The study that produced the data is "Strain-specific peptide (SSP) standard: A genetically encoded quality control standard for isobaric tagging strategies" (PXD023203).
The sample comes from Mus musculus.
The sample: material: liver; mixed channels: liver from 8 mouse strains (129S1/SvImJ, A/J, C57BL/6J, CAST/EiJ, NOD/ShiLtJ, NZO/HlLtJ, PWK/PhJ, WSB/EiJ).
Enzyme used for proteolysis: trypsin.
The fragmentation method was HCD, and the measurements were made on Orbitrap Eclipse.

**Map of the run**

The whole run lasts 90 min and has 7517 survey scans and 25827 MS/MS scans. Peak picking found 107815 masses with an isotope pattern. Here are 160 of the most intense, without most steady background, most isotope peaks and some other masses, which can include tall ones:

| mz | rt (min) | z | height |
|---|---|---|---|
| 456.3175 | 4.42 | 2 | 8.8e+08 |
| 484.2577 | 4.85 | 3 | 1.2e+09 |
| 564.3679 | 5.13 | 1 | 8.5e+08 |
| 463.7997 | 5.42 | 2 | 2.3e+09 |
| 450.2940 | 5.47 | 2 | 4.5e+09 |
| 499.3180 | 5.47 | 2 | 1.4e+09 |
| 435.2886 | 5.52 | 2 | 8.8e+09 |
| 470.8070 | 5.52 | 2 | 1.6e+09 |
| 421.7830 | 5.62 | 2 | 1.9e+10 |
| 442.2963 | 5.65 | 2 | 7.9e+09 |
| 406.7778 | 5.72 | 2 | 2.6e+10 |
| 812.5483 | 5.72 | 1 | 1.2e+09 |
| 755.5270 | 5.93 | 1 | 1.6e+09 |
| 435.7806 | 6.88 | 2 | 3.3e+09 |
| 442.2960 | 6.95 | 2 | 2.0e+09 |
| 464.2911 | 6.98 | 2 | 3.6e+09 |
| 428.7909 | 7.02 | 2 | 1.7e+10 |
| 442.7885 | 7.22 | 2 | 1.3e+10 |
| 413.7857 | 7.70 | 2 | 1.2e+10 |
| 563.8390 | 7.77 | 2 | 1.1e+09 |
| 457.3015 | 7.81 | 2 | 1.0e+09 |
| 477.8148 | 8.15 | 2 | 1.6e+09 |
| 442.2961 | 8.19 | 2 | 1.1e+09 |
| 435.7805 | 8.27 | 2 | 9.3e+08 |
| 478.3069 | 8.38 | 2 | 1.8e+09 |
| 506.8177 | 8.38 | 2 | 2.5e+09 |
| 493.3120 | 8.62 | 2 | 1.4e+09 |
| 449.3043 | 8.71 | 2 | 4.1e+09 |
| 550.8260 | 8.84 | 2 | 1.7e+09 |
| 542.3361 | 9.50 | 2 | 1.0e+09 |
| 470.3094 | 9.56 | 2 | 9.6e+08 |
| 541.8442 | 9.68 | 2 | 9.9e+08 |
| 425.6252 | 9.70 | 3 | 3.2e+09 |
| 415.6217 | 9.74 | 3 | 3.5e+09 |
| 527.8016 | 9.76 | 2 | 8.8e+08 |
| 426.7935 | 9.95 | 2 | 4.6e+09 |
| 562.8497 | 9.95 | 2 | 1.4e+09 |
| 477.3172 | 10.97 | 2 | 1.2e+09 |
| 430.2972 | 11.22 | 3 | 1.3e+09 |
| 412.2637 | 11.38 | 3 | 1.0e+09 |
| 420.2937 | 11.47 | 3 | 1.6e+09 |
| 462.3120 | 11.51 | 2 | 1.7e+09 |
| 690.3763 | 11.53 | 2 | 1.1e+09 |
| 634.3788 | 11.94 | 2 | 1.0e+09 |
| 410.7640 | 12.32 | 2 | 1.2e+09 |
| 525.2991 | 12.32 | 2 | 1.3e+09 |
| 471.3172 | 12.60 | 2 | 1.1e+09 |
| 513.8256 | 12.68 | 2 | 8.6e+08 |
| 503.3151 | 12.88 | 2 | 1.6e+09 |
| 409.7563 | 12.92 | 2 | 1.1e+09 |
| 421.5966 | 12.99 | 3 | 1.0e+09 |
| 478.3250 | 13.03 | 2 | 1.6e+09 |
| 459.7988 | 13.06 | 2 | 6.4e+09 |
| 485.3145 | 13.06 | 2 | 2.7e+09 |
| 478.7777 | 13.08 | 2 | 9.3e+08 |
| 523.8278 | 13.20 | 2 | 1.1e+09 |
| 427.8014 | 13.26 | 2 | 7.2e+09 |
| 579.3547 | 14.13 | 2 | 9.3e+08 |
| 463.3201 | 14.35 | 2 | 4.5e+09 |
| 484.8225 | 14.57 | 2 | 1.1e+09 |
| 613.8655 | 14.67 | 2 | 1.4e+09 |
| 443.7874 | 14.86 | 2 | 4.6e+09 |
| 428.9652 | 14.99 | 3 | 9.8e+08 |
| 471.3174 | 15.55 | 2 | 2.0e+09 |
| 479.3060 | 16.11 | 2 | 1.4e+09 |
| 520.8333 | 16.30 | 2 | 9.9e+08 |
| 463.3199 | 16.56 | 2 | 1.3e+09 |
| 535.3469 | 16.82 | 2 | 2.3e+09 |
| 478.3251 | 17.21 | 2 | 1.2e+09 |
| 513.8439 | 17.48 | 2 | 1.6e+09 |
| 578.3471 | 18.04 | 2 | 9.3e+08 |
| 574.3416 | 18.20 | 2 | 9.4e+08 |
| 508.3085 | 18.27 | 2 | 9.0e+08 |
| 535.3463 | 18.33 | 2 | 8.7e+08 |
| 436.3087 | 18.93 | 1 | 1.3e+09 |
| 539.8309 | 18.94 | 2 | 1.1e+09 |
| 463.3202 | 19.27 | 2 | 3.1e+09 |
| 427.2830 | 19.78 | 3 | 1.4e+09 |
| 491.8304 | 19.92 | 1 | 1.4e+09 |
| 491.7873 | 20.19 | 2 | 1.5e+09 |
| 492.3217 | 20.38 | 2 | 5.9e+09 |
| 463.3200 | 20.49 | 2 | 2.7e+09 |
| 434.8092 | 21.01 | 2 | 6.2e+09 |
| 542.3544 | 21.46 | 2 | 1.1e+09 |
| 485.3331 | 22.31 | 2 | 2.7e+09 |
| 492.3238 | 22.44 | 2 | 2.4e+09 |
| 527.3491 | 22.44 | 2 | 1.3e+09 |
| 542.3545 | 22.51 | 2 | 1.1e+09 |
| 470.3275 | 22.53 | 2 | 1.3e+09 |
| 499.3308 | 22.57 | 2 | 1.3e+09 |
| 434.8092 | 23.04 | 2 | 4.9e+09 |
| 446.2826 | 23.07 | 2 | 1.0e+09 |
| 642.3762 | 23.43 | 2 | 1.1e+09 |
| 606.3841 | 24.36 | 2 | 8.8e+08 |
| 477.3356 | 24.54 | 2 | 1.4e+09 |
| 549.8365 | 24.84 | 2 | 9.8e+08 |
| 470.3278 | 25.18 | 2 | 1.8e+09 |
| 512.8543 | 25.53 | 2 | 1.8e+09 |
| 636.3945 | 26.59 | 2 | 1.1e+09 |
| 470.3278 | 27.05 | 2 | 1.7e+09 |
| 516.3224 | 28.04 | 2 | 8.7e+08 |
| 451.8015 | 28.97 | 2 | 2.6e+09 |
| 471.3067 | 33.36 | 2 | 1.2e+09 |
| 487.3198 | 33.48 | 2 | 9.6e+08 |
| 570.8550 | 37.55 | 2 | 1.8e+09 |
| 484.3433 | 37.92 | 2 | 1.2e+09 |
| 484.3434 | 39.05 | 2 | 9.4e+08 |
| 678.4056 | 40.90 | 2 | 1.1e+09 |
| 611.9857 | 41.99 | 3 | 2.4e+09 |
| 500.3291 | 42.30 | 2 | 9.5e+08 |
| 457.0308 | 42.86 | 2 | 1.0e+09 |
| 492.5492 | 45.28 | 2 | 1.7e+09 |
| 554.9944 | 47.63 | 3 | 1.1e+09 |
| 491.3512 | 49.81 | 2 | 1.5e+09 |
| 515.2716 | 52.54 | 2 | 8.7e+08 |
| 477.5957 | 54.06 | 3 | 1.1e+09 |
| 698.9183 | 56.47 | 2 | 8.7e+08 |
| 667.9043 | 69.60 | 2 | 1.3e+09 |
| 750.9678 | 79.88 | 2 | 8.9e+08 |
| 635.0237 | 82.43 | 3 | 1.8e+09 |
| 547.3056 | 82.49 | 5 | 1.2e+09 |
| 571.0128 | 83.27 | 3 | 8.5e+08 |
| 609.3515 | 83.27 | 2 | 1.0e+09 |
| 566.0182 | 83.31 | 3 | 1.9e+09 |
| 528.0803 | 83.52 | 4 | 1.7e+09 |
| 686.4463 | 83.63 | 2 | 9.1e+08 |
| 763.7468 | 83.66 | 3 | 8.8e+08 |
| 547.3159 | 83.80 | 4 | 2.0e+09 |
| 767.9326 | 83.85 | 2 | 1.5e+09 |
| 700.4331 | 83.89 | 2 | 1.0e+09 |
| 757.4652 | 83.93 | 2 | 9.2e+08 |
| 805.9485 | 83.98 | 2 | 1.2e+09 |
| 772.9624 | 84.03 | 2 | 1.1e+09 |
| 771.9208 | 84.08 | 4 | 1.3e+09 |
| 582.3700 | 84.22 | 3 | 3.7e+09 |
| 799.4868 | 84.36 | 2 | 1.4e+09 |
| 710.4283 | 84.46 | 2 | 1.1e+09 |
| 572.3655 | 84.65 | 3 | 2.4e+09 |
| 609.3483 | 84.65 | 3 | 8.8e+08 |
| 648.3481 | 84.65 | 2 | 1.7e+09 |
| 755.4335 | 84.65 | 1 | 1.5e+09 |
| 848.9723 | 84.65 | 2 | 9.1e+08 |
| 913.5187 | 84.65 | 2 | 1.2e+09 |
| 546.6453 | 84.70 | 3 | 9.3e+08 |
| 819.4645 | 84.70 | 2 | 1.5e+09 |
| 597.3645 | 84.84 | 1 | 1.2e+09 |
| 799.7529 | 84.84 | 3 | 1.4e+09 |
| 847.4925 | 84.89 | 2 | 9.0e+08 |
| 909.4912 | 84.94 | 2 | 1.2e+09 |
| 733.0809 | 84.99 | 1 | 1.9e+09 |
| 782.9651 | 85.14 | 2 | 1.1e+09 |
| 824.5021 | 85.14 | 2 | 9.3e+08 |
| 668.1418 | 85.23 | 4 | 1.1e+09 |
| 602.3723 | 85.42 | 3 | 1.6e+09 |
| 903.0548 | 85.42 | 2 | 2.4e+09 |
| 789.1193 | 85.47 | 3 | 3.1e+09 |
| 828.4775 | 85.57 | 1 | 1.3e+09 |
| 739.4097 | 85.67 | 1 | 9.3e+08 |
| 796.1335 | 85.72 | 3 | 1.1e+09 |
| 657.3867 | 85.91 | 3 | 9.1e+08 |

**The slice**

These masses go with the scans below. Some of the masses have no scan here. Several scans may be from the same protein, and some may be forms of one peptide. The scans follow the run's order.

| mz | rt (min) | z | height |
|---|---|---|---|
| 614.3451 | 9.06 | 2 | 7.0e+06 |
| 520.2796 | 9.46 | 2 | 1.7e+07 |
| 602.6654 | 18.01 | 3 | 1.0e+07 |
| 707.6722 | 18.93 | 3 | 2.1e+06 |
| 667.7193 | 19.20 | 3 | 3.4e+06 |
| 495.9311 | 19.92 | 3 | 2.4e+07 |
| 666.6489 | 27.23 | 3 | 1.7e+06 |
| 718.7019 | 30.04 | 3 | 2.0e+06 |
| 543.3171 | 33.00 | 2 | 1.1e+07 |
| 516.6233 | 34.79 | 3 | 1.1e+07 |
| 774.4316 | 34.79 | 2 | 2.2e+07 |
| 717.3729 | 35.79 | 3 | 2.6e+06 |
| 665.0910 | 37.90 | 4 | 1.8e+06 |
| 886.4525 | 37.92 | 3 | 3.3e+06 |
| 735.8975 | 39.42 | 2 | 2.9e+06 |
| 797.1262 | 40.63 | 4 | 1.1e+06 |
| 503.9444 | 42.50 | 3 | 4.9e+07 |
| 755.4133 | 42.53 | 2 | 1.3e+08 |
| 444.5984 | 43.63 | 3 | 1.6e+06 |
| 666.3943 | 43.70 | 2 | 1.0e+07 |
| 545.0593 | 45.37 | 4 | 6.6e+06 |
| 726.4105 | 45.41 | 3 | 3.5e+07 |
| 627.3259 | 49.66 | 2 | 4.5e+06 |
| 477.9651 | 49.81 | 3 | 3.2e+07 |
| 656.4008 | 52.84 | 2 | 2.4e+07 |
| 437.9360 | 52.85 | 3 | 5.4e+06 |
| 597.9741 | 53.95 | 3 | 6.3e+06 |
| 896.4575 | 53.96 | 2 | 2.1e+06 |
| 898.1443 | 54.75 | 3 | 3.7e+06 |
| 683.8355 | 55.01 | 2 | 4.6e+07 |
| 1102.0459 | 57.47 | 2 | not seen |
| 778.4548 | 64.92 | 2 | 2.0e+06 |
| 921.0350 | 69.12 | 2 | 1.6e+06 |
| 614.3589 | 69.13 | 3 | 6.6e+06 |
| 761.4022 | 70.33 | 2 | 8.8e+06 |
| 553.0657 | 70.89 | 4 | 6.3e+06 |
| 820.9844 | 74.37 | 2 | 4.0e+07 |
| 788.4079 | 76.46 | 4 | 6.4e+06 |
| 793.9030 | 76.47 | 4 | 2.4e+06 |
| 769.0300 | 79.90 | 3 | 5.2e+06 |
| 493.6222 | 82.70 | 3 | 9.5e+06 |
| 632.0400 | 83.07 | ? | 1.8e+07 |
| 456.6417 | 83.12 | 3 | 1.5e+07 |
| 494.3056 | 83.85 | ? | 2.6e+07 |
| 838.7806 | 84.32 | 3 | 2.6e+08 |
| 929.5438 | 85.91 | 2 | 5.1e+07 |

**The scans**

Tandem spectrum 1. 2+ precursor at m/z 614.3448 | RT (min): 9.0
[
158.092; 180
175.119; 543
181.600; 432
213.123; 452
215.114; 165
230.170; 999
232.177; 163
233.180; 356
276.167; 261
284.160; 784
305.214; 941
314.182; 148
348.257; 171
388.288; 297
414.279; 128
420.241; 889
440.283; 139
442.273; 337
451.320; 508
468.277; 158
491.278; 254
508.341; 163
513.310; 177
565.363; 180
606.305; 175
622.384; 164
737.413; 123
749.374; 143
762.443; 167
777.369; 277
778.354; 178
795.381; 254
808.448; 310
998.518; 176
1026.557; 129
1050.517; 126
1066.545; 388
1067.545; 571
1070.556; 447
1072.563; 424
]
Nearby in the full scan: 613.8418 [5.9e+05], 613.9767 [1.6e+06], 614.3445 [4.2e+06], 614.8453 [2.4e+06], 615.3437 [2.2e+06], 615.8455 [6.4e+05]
Match: (tmtpro)-S(fo)DAGGGK(tmtpro) (50%); (tmtpro)-S(fo)ADGGGK(tmtpro) (35%)
Fragment matches (first sequence):
cleaved tag: 305.214
b1: 420.241
y1: 451.320
y2: 508.341
y3: 565.363
b3: 606.305
y4: 622.384
a6: 749.374
b6: 777.369
y6: 808.448

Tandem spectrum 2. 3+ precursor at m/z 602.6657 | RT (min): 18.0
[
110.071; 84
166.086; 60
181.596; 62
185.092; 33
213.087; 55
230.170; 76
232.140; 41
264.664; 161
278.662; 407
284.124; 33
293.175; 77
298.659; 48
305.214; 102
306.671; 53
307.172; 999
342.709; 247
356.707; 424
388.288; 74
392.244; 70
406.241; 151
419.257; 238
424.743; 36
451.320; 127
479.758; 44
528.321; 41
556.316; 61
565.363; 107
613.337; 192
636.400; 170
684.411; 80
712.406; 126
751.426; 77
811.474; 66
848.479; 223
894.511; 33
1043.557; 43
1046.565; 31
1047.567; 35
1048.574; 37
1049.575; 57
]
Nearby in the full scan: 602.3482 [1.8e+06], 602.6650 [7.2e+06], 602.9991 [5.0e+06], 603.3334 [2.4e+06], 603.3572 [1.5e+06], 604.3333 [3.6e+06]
Match: (tmtpro)-NHGVVM(ox)PDANK(tmtpro) (99%)
Fragment matches:
immonium H: 110.071
internal PD-CO: 185.092
internal PD: 213.087
b2^2: 278.662
internal PDA: 284.124
b3-NH3^2: 298.659
cleaved tag: 305.214
b3^2: 307.172
b4^2: 356.707
b5^2: 406.241
b1: 419.257
y5^2: 424.743
y1: 451.320
b6^2: 479.758
a2: 528.321
b2: 556.316
y2: 565.363
b3: 613.337
y3: 636.400
a4: 684.411
b4: 712.406
y4: 751.426
b5: 811.474
y5: 848.479
b6-CH4SO: 894.511

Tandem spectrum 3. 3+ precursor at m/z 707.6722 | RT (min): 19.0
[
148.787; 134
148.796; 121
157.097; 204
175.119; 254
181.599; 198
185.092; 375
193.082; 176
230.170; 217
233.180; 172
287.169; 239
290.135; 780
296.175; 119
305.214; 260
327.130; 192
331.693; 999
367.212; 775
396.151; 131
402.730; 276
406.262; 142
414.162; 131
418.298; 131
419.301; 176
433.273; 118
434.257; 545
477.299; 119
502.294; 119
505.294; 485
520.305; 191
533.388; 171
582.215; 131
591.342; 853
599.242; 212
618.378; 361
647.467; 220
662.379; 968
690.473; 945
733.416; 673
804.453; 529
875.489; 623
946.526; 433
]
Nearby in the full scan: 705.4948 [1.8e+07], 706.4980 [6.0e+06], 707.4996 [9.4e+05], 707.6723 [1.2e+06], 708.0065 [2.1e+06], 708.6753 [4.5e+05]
Match: (tmtpro)-GASAAAAAAPDNSNAASEPSS (99%)
Fragment matches:
y2: 193.082
y3: 290.135
cleaved tag: 305.214
internal PDN: 327.130
internal PDNS: 414.162
b2: 433.273
b3-H2O: 502.294
b3: 520.305
b4: 591.342
internal PDNSNA: 599.242
b5: 662.379
b6: 733.416
b7: 804.453
b8: 875.489
b9: 946.526

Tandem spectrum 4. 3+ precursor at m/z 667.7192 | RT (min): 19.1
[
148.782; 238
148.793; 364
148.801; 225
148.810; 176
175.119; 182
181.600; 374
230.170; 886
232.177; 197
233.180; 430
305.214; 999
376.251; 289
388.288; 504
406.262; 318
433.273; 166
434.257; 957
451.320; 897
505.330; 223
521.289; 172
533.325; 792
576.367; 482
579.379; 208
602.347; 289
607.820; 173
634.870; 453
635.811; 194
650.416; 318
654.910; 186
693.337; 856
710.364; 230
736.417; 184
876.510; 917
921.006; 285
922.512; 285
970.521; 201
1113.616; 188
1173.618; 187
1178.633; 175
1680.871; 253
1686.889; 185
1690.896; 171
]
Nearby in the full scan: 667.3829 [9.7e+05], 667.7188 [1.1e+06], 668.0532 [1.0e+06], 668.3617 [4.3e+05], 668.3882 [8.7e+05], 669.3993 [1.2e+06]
Match: (tmtpro)-ESGDK(tmtpro)PEAQK(tmtpro) (99%)
Fragment matches:
cleaved tag: 305.214
a1: 406.262
b1: 434.257
y1: 451.320
b2: 521.289
y2: 579.379
y3: 650.416
y6^2: 654.910
b4: 693.337
y5: 876.510

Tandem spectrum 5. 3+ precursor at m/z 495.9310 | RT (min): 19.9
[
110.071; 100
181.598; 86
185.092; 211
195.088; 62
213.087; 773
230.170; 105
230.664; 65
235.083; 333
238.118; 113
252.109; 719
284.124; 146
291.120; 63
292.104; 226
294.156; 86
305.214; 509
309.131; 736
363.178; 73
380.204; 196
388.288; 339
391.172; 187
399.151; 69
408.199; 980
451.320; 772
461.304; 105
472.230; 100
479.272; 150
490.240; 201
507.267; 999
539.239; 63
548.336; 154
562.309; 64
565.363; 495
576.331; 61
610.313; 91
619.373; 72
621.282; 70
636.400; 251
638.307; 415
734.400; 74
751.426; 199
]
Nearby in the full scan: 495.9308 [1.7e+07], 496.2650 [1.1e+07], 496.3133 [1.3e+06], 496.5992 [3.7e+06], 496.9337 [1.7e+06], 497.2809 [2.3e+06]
Relative to scan 2, this peptide measures about 320.20 Da lighter. Recurring here: scan 2's y1, y2, y3 and y4.
Match: NHGVVMPDANK(tmtpro) (99%)
Fragment matches:
immonium H: 110.071
internal PD-CO: 185.092
internal HG: 195.088
internal PD: 213.087
b2-NH3: 235.083
b2: 252.109
internal PDA: 284.124
b3-H2O: 291.120
b3-NH3: 292.104
internal HGV: 294.156
cleaved tag: 305.214
b3: 309.131
a4: 380.204
b4-NH3: 391.172
b4: 408.199
y1: 451.320
a5: 479.272
b5-NH3: 490.240
b5: 507.267
y2-NH3: 548.336
y2: 565.363
a6: 610.313
y3-NH3: 619.373
b6-NH3: 621.282
y3: 636.400
b6: 638.307
y4-NH3: 734.400
y4: 751.426

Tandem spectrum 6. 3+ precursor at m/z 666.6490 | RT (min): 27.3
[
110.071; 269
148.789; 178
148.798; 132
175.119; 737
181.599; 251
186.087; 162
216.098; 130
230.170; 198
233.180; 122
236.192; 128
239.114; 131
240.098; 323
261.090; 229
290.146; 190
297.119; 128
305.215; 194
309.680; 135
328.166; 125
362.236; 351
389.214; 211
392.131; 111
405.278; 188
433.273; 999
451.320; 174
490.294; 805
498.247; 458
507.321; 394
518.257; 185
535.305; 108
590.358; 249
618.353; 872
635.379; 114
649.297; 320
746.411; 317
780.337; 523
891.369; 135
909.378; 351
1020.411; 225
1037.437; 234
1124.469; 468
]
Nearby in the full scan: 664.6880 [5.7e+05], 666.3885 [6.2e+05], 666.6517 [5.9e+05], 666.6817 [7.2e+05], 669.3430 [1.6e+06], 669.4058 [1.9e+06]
Match: (tmtpro)-GAGQQQSQEMMEVDR (99%)
Fragment matches:
y1: 175.119
internal GQ: 186.087
internal QS: 216.098
internal EM: 261.090
y2: 290.146
cleaved tag: 305.215
b1: 362.236
y3: 389.214
internal EMM: 392.131
a2: 405.278
b2: 433.273
b3: 490.294
y4: 518.257
a4: 590.358
b4: 618.353
y5: 649.297
b5: 746.411
y6: 780.337
y7-H2O: 891.369
y7: 909.378
y8-NH3: 1020.411
y8: 1037.437
y9: 1124.469

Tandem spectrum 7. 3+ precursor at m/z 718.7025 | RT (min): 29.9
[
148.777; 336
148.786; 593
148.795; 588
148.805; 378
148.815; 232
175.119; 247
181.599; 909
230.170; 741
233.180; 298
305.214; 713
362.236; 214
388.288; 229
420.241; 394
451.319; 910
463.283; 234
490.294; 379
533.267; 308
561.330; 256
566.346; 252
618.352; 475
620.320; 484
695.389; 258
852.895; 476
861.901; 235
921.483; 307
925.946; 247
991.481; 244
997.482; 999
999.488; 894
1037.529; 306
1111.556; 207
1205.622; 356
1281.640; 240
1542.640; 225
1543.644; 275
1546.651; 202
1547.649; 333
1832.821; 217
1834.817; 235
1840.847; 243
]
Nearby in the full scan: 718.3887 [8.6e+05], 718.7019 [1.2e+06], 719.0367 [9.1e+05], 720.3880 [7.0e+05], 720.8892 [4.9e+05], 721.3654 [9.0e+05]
Match: (tmtpro)-GQAGPEGAAPAPEEDK(tmtpro) + a sodium ion in place of a proton (+21.982 Da) (site open) (90%)
Fragment matches:
cleaved tag: 305.214
b1: 362.236
y1: 451.319
b2: 490.294
b3: 561.330
y2: 566.346
b4: 618.352
y3: 695.389
y5: 921.483

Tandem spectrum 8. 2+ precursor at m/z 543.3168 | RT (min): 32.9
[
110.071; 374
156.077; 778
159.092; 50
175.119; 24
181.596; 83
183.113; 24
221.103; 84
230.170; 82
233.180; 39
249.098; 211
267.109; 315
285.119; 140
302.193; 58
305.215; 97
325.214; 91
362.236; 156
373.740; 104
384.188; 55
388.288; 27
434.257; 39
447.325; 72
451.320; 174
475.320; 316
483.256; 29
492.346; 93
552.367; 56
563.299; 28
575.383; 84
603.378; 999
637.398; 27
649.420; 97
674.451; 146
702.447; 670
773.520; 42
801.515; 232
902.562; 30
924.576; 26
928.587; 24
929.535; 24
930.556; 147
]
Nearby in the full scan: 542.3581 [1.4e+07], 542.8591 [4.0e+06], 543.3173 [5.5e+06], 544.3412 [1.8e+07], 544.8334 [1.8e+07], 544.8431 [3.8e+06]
Match: (tmtpro)-GLQVVEH (99%)
Fragment matches:
immonium H: 110.071
y1: 156.077
y2-H2O: 267.109
y2: 285.119
cleaved tag: 305.215
b1: 362.236
y3: 384.188
a2: 447.325
b2: 475.320
y4: 483.256
a3: 575.383
b3: 603.378
a4: 674.451
b4: 702.447
a5: 773.520
b5: 801.515
a6: 902.562
b6: 930.556

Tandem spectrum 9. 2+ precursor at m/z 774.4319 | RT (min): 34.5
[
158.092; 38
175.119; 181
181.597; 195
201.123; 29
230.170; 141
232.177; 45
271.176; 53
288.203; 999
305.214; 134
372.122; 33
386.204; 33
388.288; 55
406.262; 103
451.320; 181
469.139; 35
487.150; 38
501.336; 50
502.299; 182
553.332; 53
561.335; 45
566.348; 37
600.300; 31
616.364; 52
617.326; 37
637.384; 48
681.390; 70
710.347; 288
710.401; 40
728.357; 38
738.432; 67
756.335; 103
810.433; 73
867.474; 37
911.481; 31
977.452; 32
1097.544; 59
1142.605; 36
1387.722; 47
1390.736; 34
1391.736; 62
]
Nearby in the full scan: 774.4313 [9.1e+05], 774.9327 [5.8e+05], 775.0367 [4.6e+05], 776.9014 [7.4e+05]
Match: (tmtpro)-TFQETADK(tmtpro) (99%)
Fragment matches:
cleaved tag: 305.214
b1: 406.262
y1: 451.320
b2: 553.332
y2: 566.348
y3: 637.384
b3: 681.390
y4: 738.432
b4: 810.433
y5: 867.474
b5: 911.481
b7: 1097.544
y7: 1142.605

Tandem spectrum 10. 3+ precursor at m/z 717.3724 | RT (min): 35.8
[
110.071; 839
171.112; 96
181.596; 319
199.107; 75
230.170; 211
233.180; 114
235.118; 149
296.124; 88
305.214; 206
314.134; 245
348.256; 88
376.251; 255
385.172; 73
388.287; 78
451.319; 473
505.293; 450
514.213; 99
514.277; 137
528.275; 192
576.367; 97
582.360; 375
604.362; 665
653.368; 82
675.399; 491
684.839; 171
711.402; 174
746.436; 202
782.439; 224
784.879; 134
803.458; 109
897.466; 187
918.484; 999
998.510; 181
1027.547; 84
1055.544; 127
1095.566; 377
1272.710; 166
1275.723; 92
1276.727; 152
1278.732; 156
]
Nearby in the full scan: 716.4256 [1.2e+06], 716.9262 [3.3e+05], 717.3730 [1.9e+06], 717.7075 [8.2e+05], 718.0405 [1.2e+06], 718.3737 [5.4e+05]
Match: (tmtpro)-AEVAAGDHPTDAEMK(tmtpro) (99%)
Fragment matches:
immonium H: 110.071
internal VA: 171.112
internal PT: 199.107
internal HP: 235.118
internal PTD-H2O: 296.124
cleaved tag: 305.214
internal PTD: 314.134
a1: 348.256
b1: 376.251
internal PTDA: 385.172
y1: 451.319
b2: 505.293
internal PTDAE: 514.213
b8^2: 528.275
a3: 576.367
y2: 582.360
b3: 604.362
b4: 675.399
b11^2: 684.839
y3: 711.402
b5: 746.436
y4: 782.439
b13^2: 784.879
b6: 803.458
y5: 897.466
b7: 918.484
y6: 998.510
a8: 1027.547
b8: 1055.544
y7: 1095.566

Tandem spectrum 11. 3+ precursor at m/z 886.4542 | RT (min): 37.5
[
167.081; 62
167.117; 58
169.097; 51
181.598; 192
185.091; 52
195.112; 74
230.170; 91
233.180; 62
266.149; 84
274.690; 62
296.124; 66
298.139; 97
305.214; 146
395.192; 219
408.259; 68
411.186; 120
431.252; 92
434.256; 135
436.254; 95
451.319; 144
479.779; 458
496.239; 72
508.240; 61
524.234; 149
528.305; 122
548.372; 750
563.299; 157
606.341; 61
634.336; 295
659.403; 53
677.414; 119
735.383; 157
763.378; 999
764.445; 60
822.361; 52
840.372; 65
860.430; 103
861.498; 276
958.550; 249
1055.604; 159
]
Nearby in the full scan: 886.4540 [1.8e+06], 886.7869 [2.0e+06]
Match: (tmtpro)-EEAEPPAEETSQPPPSEPK(tmtpro) (99%)
Fragment matches:
internal PS-H2O: 167.081
internal PP-CO: 167.117
internal PA: 169.097
internal PS: 185.091
internal PP: 195.112
internal PPA: 266.149
y2^2: 274.690
internal AEP: 298.139
cleaved tag: 305.214
internal AEPP: 395.192
internal PPSE: 411.186
y5^2: 431.252
b1: 434.256
y1: 451.319
y6^2: 479.779
internal PPPSE: 508.240
internal PPAEE: 524.234
y7^2: 528.305
y2: 548.372
b2: 563.299
a3: 606.341
b3: 634.336
y3-H2O: 659.403
y3: 677.414
a4: 735.383
b4: 763.378
y4: 764.445
b5: 860.430
y5: 861.498
y6: 958.550
y7: 1055.604

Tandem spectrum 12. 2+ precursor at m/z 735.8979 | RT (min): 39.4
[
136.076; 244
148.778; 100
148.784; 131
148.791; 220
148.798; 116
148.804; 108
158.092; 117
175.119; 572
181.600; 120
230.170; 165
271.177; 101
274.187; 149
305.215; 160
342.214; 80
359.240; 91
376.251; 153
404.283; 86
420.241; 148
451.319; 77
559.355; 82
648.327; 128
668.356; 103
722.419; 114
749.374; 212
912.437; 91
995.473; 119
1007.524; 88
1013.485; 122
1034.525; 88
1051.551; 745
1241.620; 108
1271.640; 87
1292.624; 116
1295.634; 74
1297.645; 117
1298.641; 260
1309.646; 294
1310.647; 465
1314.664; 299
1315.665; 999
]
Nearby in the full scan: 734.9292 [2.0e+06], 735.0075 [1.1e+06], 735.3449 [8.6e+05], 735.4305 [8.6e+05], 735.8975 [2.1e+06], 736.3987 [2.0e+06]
Match: (tmtpro)-DNNTYTVALR (99%)
Fragment matches:
immonium Y: 136.076
y1-NH3: 158.092
y1: 175.119
y2-NH3: 271.177
cleaved tag: 305.215
y3-NH3: 342.214
y3: 359.240
b1: 420.241
y5: 559.355
b3: 648.327
y6: 722.419
b4: 749.374
b5: 912.437
b6-H2O: 995.473
b6: 1013.485
y9-NH3: 1034.525
y9: 1051.551

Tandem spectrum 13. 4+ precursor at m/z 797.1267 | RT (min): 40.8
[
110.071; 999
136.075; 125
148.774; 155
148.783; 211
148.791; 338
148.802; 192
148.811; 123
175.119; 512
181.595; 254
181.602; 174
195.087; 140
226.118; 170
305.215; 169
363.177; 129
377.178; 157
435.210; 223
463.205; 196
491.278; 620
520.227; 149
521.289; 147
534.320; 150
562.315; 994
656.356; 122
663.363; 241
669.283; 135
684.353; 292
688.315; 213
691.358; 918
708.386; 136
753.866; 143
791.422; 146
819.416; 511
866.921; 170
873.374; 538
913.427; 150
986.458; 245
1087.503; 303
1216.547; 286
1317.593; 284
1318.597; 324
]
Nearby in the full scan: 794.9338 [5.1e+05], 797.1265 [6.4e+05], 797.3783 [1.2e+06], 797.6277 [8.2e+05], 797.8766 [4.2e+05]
Match: (tmtpro)-GEAEQPGGGGHGPAPQHTETLGFYESDR (90%)
Fragment matches:
immonium H: 110.071
immonium Y: 136.075
y1: 175.119
internal GH: 195.087
internal QP: 226.118
cleaved tag: 305.215
internal PQH: 363.177
y3: 377.178
internal PGGGGH: 463.205
b2: 491.278
a3: 534.320
b3: 562.315
a4: 663.363
y5: 669.283
b4: 691.358
b14^2: 753.866
a5: 791.422
b5: 819.416
y7: 873.374
y8: 986.458
y9: 1087.503
y10: 1216.547
y11: 1317.593
y11 isotope: 1318.597

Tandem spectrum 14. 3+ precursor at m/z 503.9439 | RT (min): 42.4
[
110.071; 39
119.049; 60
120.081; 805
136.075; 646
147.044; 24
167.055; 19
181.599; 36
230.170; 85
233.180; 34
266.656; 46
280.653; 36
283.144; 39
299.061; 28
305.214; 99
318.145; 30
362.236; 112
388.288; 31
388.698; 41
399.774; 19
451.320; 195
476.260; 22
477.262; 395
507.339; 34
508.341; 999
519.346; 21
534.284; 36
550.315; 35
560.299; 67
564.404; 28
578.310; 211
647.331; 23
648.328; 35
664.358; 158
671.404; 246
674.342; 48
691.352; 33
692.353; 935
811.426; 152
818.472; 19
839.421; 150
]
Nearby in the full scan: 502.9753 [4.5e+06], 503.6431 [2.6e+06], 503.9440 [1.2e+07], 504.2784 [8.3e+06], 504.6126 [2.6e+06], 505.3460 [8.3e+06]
Match: (tmtpro)-GDTNFYGK(tmtpro) (99%)
Fragment matches:
immonium F: 120.081
immonium Y: 136.075
cleaved tag: 305.214
b1: 362.236
y1: 451.320
b2: 477.262
y2: 508.341
a3: 550.315
b3-H2O: 560.299
b3: 578.310
a4: 664.358
y3: 671.404
b4-H2O: 674.342
b4: 692.353
a5: 811.426
y4: 818.472
b5: 839.421

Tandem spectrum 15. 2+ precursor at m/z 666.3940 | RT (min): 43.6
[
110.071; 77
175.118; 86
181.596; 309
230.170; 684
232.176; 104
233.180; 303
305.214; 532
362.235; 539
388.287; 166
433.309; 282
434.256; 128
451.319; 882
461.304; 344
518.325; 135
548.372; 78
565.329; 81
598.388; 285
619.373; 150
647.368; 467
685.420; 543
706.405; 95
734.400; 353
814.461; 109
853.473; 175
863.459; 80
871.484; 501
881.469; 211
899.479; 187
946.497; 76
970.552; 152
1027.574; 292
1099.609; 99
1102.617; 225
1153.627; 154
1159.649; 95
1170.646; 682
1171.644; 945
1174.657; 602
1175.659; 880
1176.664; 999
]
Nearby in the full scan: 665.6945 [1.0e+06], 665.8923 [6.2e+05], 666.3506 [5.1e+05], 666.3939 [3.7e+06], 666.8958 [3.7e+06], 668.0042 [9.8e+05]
Match: (tmtpro)-GVGESFK(tmtpro) (99%)
Fragment matches:
cleaved tag: 305.214
b1: 362.235
a2: 433.309
y1: 451.319
b2: 461.304
b3: 518.325
y2: 598.388
a4: 619.373
b4: 647.368
y3: 685.420
a5: 706.405
b5: 734.400
y4: 814.461
y5-H2O: 853.473
b6-H2O: 863.459
y5: 871.484
b6: 881.469
y6: 970.552

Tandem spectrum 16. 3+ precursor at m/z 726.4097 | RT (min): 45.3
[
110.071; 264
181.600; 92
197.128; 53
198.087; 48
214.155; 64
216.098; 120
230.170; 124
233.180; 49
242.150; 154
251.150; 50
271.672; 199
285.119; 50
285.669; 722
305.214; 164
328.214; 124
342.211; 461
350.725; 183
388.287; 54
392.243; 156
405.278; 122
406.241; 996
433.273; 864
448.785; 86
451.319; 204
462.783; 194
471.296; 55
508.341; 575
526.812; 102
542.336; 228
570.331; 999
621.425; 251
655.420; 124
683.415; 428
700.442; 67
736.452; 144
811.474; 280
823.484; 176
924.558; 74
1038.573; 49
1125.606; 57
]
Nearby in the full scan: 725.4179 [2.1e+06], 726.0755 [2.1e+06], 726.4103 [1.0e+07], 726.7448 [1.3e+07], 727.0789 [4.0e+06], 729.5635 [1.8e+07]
Match: (tmtpro)-QHLQIQSSQSDLGK(tmtpro) (99%)
Fragment matches:
immonium H: 110.071
internal QS-H2O: 198.087
internal LQ-CO: 214.155
internal QS: 216.098
internal LQ: 242.150
internal HL: 251.150
b2^2: 285.669
cleaved tag: 305.214
b3^2: 342.211
a1: 405.278
b4^2: 406.241
b1: 433.273
y1: 451.319
b5^2: 462.783
y2: 508.341
b6^2: 526.812
a2: 542.336
b2: 570.331
y3: 621.425
a3: 655.420
b3: 683.415
y4: 736.452
b4: 811.474
y5: 823.484
b5: 924.558
y7: 1038.573
y8: 1125.606

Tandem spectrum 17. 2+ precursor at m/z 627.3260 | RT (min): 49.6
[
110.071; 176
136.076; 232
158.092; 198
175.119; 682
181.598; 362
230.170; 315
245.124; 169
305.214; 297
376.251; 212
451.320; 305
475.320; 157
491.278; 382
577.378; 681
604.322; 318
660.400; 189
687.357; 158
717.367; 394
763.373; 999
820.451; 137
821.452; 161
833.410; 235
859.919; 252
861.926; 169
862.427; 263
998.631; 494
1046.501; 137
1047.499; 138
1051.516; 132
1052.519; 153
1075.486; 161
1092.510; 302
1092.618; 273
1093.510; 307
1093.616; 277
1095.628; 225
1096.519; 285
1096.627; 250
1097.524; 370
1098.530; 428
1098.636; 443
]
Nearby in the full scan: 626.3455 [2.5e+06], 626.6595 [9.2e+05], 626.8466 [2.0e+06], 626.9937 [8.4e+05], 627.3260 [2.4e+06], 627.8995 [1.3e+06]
Match: (tmtpro)-ADWSSLS(fo)R (10%); (tmtpro)-ADWS(fo)SLSR (10%); (tmtpro)-ADWSS(fo)LSR (10%)
Fragment matches (first sequence):
y1-NH3: 158.092
y1: 175.119
cleaved tag: 305.214
b1: 376.251
b2: 491.278
y6: 763.373
b5-H2O: 833.410

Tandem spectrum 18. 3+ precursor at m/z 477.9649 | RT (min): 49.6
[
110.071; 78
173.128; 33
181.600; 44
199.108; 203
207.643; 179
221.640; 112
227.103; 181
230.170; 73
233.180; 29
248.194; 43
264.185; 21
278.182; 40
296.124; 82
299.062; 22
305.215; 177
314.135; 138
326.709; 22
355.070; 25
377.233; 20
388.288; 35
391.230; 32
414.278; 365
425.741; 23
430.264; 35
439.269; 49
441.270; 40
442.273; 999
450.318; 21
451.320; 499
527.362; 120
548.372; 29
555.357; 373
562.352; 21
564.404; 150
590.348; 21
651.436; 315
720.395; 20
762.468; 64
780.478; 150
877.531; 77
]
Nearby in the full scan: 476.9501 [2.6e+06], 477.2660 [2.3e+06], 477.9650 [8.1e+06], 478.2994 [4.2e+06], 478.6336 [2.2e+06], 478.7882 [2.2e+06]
Match: (tmtpro)-HLPESLK(tmtpro) (99%)
Fragment matches:
immonium H: 110.071
internal PE-CO: 199.108
b1^2: 221.640
internal PE: 227.103
b2^2: 278.182
internal PES-H2O: 296.124
cleaved tag: 305.215
internal PES: 314.135
b3^2: 326.709
b4^2: 391.230
a1: 414.278
b5-H2O^2: 425.741
y5-H2O^2: 430.264
y5^2: 439.269
b1: 442.273
y1: 451.320
a2: 527.362
b2: 555.357
y2: 564.404
y3: 651.436
y4-H2O: 762.468
y4: 780.478
y5: 877.531

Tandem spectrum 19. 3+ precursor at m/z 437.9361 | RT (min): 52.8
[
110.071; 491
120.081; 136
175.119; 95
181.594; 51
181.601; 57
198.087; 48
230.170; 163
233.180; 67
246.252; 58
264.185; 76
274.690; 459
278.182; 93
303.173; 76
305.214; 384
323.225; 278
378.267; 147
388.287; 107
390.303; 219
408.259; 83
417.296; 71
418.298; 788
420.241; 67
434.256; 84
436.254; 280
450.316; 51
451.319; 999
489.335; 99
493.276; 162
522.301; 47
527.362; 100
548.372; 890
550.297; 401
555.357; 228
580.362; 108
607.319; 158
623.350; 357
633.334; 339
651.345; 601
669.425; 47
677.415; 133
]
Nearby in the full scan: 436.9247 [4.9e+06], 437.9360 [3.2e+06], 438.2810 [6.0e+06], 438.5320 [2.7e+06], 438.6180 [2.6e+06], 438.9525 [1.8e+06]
Match: (tmtpro)-MGGTLPK(tmtpro) (99%)
Fragment matches:
y2^2: 274.690
cleaved tag: 305.214
a1: 408.259
b1: 436.254
y1: 451.319
b2: 493.276
a3: 522.301
y2: 548.372
b3: 550.297
a4: 623.350
b4-H2O: 633.334
b4: 651.345

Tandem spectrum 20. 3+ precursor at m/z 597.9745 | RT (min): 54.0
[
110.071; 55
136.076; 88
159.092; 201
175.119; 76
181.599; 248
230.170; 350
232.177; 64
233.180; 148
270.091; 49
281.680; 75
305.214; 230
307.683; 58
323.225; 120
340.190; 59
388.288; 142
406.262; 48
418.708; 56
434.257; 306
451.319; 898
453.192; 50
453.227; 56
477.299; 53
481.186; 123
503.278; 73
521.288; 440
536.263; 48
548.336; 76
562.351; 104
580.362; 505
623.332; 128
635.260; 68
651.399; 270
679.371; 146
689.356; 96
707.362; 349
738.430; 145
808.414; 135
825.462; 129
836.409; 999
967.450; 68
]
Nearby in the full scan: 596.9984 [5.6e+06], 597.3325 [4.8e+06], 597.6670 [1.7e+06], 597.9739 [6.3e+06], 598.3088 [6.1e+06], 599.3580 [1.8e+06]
Match: (tmtpro)-ESWEMSSAEK(tmtpro) (99%)
Fragment matches:
immonium W: 159.092
y2-H2O^2: 281.680
cleaved tag: 305.214
a1: 406.262
b1: 434.257
y1: 451.319
b2-H2O: 503.278
b2: 521.288
y2-H2O: 562.351
y2: 580.362
y3: 651.399
a3: 679.371
b3-H2O: 689.356
b3: 707.362
y4: 738.430
a4: 808.414
y5: 825.462
b4: 836.409
b5: 967.450

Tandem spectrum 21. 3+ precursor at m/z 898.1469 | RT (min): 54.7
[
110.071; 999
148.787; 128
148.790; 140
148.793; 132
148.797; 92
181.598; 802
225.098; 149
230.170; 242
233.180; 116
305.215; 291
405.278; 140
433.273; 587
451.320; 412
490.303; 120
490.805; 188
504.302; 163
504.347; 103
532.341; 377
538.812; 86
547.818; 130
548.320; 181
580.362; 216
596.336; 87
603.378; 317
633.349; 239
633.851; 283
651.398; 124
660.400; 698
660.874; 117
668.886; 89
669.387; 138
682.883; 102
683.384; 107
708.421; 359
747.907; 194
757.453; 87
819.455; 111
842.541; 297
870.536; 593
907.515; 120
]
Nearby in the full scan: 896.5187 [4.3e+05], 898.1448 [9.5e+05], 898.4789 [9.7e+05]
Match: (tmtpro)-QVAGPLHSNGVEYEAQGAEK(tmtpro) (99%)
Fragment matches:
immonium H: 110.071
internal HS: 225.098
cleaved tag: 305.215
a1: 405.278
b1: 433.273
y1: 451.320
b7^2: 504.302
a2: 504.347
b2: 532.341
b8-H2O^2: 538.812
b8^2: 547.818
y2: 580.362
b3: 603.378
b10^2: 633.349
b10^2 isotope: 633.851
y3: 651.398
b4: 660.400
b11^2: 682.883
b11^2 isotope: 683.384
y4: 708.421
b5: 757.453
y5-NH3: 819.455
a6: 842.541
b6: 870.536
y6: 907.515

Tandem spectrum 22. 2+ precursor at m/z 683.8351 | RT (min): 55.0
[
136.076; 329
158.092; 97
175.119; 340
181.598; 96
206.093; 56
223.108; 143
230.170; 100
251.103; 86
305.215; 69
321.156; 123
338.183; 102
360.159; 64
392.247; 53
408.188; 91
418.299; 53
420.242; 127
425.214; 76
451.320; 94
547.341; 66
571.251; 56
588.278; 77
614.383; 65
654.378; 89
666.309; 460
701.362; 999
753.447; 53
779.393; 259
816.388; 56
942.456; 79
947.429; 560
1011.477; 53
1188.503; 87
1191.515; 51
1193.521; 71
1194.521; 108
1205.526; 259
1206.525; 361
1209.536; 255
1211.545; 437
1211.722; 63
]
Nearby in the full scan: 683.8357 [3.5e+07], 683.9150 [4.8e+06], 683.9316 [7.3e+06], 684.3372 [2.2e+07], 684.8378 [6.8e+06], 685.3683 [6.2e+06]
Match: (tmtpro)-DMDLYSYR (99%)
Fragment matches:
immonium Y: 136.076
y1-NH3: 158.092
y1: 175.119
internal YS-CO: 223.108
internal YS: 251.103
cleaved tag: 305.215
y2-NH3: 321.156
y2: 338.183
internal MDL: 360.159
a1: 392.247
y3-NH3: 408.188
b1: 420.242
y3: 425.214
y4-NH3: 571.251
y4: 588.278
b3: 666.309
y5: 701.362
b4: 779.393
y6: 816.388
b5: 942.456
y7: 947.429
b6-H2O: 1011.477

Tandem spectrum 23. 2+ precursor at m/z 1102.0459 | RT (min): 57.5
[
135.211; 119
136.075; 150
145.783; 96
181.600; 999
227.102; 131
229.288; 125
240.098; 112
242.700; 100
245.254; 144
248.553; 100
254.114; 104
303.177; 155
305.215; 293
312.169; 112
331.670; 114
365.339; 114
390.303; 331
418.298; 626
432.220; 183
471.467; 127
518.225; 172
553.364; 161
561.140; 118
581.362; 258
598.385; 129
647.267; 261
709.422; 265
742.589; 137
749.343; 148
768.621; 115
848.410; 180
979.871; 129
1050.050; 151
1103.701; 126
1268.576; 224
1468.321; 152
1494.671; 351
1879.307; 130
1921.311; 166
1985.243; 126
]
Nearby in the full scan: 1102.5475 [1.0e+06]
Match: (tmtpro)-LYQPEYQEVSTEEQR (99%)
Fragment matches:
immonium Y: 136.075
y2: 303.177
cleaved tag: 305.215
a1: 390.303
b1: 418.298
y3: 432.220
internal YQPE: 518.225
a2: 553.364
b2: 581.362
internal PEYQE: 647.267
b3: 709.422
y6: 749.343
y7: 848.410
y10: 1268.576
y12: 1494.671

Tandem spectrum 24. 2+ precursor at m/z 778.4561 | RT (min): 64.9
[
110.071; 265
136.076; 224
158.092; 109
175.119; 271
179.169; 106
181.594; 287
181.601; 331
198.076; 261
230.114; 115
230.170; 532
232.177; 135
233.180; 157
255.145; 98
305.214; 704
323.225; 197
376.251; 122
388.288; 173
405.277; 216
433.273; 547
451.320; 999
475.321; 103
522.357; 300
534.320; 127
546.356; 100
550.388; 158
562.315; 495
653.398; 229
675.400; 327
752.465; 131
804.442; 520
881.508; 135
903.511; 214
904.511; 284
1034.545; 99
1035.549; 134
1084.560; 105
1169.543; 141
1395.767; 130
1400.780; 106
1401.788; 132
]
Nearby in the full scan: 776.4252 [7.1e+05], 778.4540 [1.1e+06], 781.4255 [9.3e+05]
Match: (tmtpro)-QEIEVMAK(tmtpro) (99%)
Fragment matches:
cleaved tag: 305.214
a1: 405.277
b1: 433.273
y1: 451.320
y2: 522.357
a2: 534.320
b2: 562.315
y3: 653.398
b3: 675.400
y4: 752.465
b4: 804.442
y5: 881.508
b5: 903.511
b6: 1034.545

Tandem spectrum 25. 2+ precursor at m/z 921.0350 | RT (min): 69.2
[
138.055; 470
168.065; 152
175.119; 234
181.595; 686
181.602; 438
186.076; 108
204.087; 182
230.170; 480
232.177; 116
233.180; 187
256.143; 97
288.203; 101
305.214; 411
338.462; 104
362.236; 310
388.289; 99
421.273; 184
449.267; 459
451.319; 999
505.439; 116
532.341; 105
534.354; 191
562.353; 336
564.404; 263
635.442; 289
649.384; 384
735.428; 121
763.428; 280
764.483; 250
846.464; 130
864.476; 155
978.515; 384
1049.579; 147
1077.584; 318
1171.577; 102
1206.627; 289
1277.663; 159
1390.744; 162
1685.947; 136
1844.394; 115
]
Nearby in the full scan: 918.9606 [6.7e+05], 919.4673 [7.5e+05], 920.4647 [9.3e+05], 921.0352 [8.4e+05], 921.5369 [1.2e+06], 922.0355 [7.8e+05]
Match: (tmtpro)-GSLSNTNVEALK(tmtpro) (99%)
Fragment matches:
cleaved tag: 305.214
b1: 362.236
a2: 421.273
b2: 449.267
y1: 451.319
a3: 534.354
b3: 562.353
y2: 564.404
y3: 635.442
b4: 649.384
a5: 735.428
b5: 763.428
y4: 764.483
b6-H2O: 846.464
b6: 864.476
b7: 978.515
b8: 1077.584
b9: 1206.627
b10: 1277.663
b11: 1390.744

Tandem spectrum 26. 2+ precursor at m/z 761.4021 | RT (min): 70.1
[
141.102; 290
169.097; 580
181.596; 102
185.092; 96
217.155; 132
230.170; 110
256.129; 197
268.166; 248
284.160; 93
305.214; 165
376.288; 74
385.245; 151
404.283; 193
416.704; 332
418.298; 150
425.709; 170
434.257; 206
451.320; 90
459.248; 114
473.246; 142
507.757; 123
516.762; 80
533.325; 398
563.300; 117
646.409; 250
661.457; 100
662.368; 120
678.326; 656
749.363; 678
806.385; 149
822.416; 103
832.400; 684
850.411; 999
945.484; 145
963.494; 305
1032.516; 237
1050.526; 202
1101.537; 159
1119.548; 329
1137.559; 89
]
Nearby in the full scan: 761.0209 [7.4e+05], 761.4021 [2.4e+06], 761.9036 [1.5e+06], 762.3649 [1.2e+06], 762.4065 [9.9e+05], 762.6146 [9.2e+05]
Match: (tmtpro)-EEDATLSSPAVV (99%)
Fragment matches:
internal PA-CO: 141.102
internal PA: 169.097
internal SP: 185.092
y2: 217.155
internal SPA: 256.129
internal PAV: 268.166
cleaved tag: 305.214
y4: 385.245
b1: 434.257
b2: 563.300
b3: 678.326
b4: 749.363
a5: 822.416
b5-H2O: 832.400
b5: 850.411
b6-H2O: 945.484
b6: 963.494
b7-H2O: 1032.516
b7: 1050.526
b8-H2O: 1119.548
b8: 1137.559

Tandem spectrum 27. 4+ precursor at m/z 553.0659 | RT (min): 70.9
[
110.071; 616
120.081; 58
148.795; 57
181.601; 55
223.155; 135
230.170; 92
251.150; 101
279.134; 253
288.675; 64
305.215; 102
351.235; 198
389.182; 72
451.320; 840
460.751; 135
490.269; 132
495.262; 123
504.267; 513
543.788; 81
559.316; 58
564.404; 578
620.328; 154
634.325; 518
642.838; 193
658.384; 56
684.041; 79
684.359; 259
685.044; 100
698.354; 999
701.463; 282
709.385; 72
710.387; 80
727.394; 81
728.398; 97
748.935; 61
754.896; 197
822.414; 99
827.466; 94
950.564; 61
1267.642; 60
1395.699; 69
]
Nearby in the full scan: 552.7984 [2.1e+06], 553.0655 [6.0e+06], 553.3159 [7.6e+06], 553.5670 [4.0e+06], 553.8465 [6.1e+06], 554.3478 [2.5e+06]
Match: (tmtpro)-RDVMNSPYQIHIK(tmtpro) (99%)
Fragment matches:
immonium H: 110.071
internal IH-CO: 223.155
internal IH: 251.150
b2^2: 288.675
cleaved tag: 305.215
y3^2: 351.235
internal PYQ: 389.182
y1: 451.320
b5^2: 460.751
b6-H2O^2: 495.262
b6^2: 504.267
b7-H2O^2: 543.788
b2-NH3: 559.316
y2: 564.404
b8^2: 634.325
b3-NH3: 658.384
b9^2: 698.354
y3: 701.463
b10^2: 754.896
b8: 1267.642
b9: 1395.699

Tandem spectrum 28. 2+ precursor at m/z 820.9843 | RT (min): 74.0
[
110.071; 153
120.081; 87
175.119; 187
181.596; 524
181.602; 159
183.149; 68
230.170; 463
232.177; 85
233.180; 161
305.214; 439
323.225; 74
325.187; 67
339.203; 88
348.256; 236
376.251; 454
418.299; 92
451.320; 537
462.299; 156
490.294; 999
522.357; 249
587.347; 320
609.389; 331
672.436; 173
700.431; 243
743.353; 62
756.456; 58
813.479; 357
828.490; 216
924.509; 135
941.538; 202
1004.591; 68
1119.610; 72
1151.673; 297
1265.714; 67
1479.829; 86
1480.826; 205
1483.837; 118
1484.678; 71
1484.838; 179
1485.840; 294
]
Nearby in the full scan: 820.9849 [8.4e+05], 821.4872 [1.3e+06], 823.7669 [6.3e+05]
Match: (tmtpro)-ANPIQGFSAK(tmtpro) (99%)
Fragment matches:
immonium F: 120.081
cleaved tag: 305.214
internal NPI: 325.187
internal PIQ: 339.203
a1: 348.256
b1: 376.251
y1: 451.320
a2: 462.299
b2: 490.294
y2: 522.357
b3: 587.347
y3: 609.389
a4: 672.436
b4: 700.431
y4: 756.456
y5: 813.479
b5: 828.490
y6-NH3: 924.509
y6: 941.538
b8: 1119.610
y8: 1151.673
y9: 1265.714

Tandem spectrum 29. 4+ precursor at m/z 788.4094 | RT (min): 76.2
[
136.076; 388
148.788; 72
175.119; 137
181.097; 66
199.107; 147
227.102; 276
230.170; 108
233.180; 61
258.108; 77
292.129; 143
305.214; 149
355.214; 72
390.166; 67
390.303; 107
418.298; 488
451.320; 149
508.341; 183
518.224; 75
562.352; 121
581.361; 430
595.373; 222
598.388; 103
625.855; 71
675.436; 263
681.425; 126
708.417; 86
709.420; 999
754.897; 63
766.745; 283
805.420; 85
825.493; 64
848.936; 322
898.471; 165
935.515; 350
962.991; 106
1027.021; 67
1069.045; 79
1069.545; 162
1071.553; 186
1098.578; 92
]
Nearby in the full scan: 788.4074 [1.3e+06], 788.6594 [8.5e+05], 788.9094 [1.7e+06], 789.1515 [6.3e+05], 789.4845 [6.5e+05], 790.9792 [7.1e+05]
Compared with scan 23, this peptide measures about 947.53 Da heavier. The peaks in common include that scan's b1, b2 and b3.
Match: (tmtpro)-LYQPEYQEVSTEEQREEISGK(tmtpro) (99%)
Fragment matches:
immonium Y: 136.076
internal PE-CO: 199.107
internal PE: 227.102
internal QE: 258.108
internal YQ: 292.129
cleaved tag: 305.214
internal PEY: 390.166
a1: 390.303
b1: 418.298
y1: 451.320
y2: 508.341
internal YQPE: 518.224
b2: 581.361
y3: 595.373
y8^2: 625.855
a3: 681.425
b3: 709.420
y10^2: 754.897
y11^2: 805.420
y12^2: 848.936
y13^2: 898.471
b5: 935.515
y14^2: 962.991
y15^2: 1027.021
b6: 1098.578

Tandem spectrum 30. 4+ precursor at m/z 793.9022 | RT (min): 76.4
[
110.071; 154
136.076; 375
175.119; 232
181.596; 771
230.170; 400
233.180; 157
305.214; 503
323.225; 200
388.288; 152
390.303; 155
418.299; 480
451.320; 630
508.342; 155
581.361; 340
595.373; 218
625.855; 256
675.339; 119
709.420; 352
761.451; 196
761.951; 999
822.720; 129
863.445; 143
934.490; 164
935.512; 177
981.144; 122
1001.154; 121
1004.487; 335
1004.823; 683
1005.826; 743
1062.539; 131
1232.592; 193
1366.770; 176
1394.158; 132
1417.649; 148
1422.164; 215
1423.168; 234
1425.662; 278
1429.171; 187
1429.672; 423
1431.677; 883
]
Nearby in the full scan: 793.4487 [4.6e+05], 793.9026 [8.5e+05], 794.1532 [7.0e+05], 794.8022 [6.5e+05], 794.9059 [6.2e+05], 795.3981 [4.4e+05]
Match: (tmtpro)-LYQPEYQEVSTEEQREEISGK(tmtpro) plus a sodium ion in place of a proton (+21.982 Da), site not determined (40%)
Fragment matches:
immonium Y: 136.076
cleaved tag: 305.214
a1: 390.303
b1: 418.299
y1: 451.320
y2: 508.342
b2: 581.361
y3: 595.373
y8^2: 625.855
b3: 709.420
b5: 935.512
y18^2: 1232.592

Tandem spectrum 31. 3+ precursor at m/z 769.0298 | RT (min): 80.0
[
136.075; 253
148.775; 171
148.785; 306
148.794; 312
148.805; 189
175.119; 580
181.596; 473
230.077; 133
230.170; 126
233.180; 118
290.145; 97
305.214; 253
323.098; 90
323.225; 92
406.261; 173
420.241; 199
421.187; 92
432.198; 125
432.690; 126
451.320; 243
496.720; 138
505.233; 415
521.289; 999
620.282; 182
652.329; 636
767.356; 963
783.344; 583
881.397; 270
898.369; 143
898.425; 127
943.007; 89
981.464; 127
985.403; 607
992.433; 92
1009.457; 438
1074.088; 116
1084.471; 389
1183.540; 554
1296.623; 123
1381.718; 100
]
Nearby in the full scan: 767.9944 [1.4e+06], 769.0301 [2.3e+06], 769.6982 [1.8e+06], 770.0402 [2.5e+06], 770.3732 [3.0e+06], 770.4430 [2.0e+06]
Match: (tmtpro)-TDMDNQIVVSDYAQMDR (99%)
Fragment matches:
immonium Y: 136.075
y1: 175.119
internal DN: 230.077
y2: 290.145
cleaved tag: 305.214
b1: 406.261
y3: 421.187
b2: 521.289
y5: 620.282
b3: 652.329
b4: 767.356
y6: 783.344
b5: 881.397
y7: 898.369
a6: 981.464
y8: 985.403
b6-NH3: 992.433
b6: 1009.457
y9: 1084.471
y10: 1183.540
y11: 1296.623

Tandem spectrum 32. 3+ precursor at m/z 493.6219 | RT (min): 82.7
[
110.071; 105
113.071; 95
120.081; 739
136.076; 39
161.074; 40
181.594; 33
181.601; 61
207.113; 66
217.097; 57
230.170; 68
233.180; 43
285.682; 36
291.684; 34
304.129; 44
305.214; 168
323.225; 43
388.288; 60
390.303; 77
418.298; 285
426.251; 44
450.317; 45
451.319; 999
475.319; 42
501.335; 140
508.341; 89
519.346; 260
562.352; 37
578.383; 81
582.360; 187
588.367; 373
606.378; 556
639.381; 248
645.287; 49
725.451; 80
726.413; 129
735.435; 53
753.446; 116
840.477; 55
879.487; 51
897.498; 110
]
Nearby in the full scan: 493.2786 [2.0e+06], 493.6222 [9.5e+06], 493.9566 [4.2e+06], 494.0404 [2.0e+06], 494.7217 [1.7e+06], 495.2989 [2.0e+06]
Match: (tmtpro)-LTSFSGMK(tmtpro) (99%)
Fragment matches:
immonium F: 120.081
y2^2: 291.684
cleaved tag: 305.214
a1: 390.303
b1: 418.298
y1: 451.319
b2-H2O: 501.335
b2: 519.346
a3: 578.383
y2: 582.360
b3-H2O: 588.367
b3: 606.378
y3: 639.381
a4: 725.451
y4: 726.413
b4-H2O: 735.435
b4: 753.446
b5: 840.477
b6-H2O: 879.487
b6: 897.498

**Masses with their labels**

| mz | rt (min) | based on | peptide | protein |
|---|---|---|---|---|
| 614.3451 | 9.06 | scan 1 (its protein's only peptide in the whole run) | (tmtpro)-S(fo)DAGGGK(tmtpro) (uncertain) | Tef, if the peptide is right (rests on one peptide) |
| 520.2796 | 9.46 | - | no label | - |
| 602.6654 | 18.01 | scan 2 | (tmtpro)-NHGVVM(ox)PDANK(tmtpro) | Aldh6a1 |
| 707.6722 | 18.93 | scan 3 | (tmtpro)-GASAAAAAAPDNSNAASEPSS | Sephs2 |
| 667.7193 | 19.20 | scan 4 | (tmtpro)-ESGDK(tmtpro)PEAQK(tmtpro) | Hyou1 |
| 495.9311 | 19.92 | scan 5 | NHGVVMPDANK(tmtpro) | Aldh6a1 |
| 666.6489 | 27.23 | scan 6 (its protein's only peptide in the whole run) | (tmtpro)-GAGQQQSQEMMEVDR | Ppp1r7 (rests on one peptide) |
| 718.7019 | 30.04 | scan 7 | (tmtpro)-GQAGPEGAAPAPEEDK(tmtpro) and a sodium ion in place of a proton (+21.982 Da), position not fixed by the fragments | Hyou1 |
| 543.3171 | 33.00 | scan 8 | (tmtpro)-GLQVVEH | Aldh6a1 |
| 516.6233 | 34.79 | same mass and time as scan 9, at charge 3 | (tmtpro)-TFQETADK(tmtpro) | Baat |
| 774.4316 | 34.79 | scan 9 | (tmtpro)-TFQETADK(tmtpro) | Baat |
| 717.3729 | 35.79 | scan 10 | (tmtpro)-AEVAAGDHPTDAEMK(tmtpro) | Fkbp4 |
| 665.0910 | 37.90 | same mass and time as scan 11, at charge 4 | (tmtpro)-EEAEPPAEETSQPPPSEPK(tmtpro) | Hyou1 |
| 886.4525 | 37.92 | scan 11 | (tmtpro)-EEAEPPAEETSQPPPSEPK(tmtpro) | Hyou1 |
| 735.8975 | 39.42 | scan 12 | (tmtpro)-DNNTYTVALR | Acot12 |
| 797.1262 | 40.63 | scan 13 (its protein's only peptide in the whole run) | (tmtpro)-GEAEQPGGGGHGPAPQHTETLGFYESDR | Tapt1 (rests on one peptide) |
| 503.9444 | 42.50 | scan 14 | (tmtpro)-GDTNFYGK(tmtpro) | Aldh6a1 |
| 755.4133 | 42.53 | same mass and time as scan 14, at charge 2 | (tmtpro)-GDTNFYGK(tmtpro) | Aldh6a1 |
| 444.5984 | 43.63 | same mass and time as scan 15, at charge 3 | (tmtpro)-GVGESFK(tmtpro) | Hyou1 |
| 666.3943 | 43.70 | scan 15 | (tmtpro)-GVGESFK(tmtpro) | Hyou1 |
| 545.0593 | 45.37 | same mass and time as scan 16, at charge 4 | (tmtpro)-QHLQIQSSQSDLGK(tmtpro) | Keg1 |
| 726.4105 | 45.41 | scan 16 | (tmtpro)-QHLQIQSSQSDLGK(tmtpro) | Keg1 |
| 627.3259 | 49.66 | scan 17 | (tmtpro)-ADWSSLS(fo)R (only a guess) | Cox4i1, if the peptide is right |
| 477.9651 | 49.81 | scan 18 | (tmtpro)-HLPESLK(tmtpro) | Keg1 |
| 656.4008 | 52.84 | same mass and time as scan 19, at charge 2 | (tmtpro)-MGGTLPK(tmtpro) | Keg1 |
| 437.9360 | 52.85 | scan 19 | (tmtpro)-MGGTLPK(tmtpro) | Keg1 |
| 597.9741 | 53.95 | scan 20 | (tmtpro)-ESWEMSSAEK(tmtpro) | Fkbp4 |
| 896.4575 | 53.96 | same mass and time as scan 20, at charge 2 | (tmtpro)-ESWEMSSAEK(tmtpro) | Fkbp4 |
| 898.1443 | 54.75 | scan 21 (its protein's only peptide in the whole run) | (tmtpro)-QVAGPLHSNGVEYEAQGAEK(tmtpro) | Slc38a4 (rests on one peptide) |
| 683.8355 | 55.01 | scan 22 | (tmtpro)-DMDLYSYR | Aldh6a1 |
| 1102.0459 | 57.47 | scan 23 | (tmtpro)-LYQPEYQEVSTEEQR | Hyou1 |
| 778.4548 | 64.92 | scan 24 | (tmtpro)-QEIEVMAK(tmtpro) | Zmpste24 |
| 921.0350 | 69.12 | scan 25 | (tmtpro)-GSLSNTNVEALK(tmtpro) | Acot12 |
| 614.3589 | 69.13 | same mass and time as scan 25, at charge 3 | (tmtpro)-GSLSNTNVEALK(tmtpro) | Acot12 |
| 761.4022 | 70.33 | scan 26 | (tmtpro)-EEDATLSSPAVV | Aldh6a1 |
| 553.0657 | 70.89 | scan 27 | (tmtpro)-RDVMNSPYQIHIK(tmtpro) | Baat |
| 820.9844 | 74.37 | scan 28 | (tmtpro)-ANPIQGFSAK(tmtpro) | Cox4i1 |
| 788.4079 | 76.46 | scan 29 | (tmtpro)-LYQPEYQEVSTEEQREEISGK(tmtpro) | Hyou1 |
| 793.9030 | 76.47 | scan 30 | (tmtpro)-LYQPEYQEVSTEEQREEISGK(tmtpro) and a sodium ion in place of a proton (+21.982 Da), position not fixed by the fragments (only a guess) | Hyou1, if the peptide is right |
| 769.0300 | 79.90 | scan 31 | (tmtpro)-TDMDNQIVVSDYAQMDR | Cct4 |
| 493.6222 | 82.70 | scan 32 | (tmtpro)-LTSFSGMK(tmtpro) | Sephs2 |
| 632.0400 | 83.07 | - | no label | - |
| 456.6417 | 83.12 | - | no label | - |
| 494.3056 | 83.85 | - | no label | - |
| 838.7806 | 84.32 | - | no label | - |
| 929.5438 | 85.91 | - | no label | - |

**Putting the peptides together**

- Scans 2, 5, 8, 14, 22 and 26: 5 peptides of Methylmalonate-semialdehyde/malonate-semialdehyde dehydrogenase [acylating], mitochondrial (Aldh6a1, Q9EQ20). These scans cover residues 141-147, 166-173, 288-298, 493-500 and 518-529 of its 535 residues.
- Scans 3 and 32: 2 peptides of Selenide, water dikinase 2 (Sephs2, P97364). These scans cover residues 54-61 and 432-452 of its 452 residues.
- Scans 4, 7, 11, 15, 23 and 29: 6 peptides of Hypoxia up-regulated protein 1 (Hyou1, Q9JKR6). These scans cover residues 523-529, 624-642, 656-665, 670-685 and 754-774 of its 999 residues. Scan 30 may belong here too.
- Scans 9 and 27: 2 peptides of Bile acid-CoA:amino acid N-acyltransferase (Baat, Q91X34). These scans cover residues 94-106 and 298-305 of its 420 residues.
- Scans 10 and 20: 2 peptides of Peptidyl-prolyl cis-trans isomerase FKBP4 (Fkbp4, P30416). These scans cover residues 257-266 and 427-441 of its 458 residues.
- Scans 12 and 25: 2 peptides of Acetyl-coenzyme A thioesterase (Acot12, Q9DBK0). These scans cover residues 350-361 and 464-473 of its 556 residues.
- Scans 16, 18 and 19: 3 peptides of Glycine N-acyltransferase-like protein Keg1 (Keg1, Q9DCY0). These scans cover residues 20-26, 99-112 and 229-235 of its 295 residues.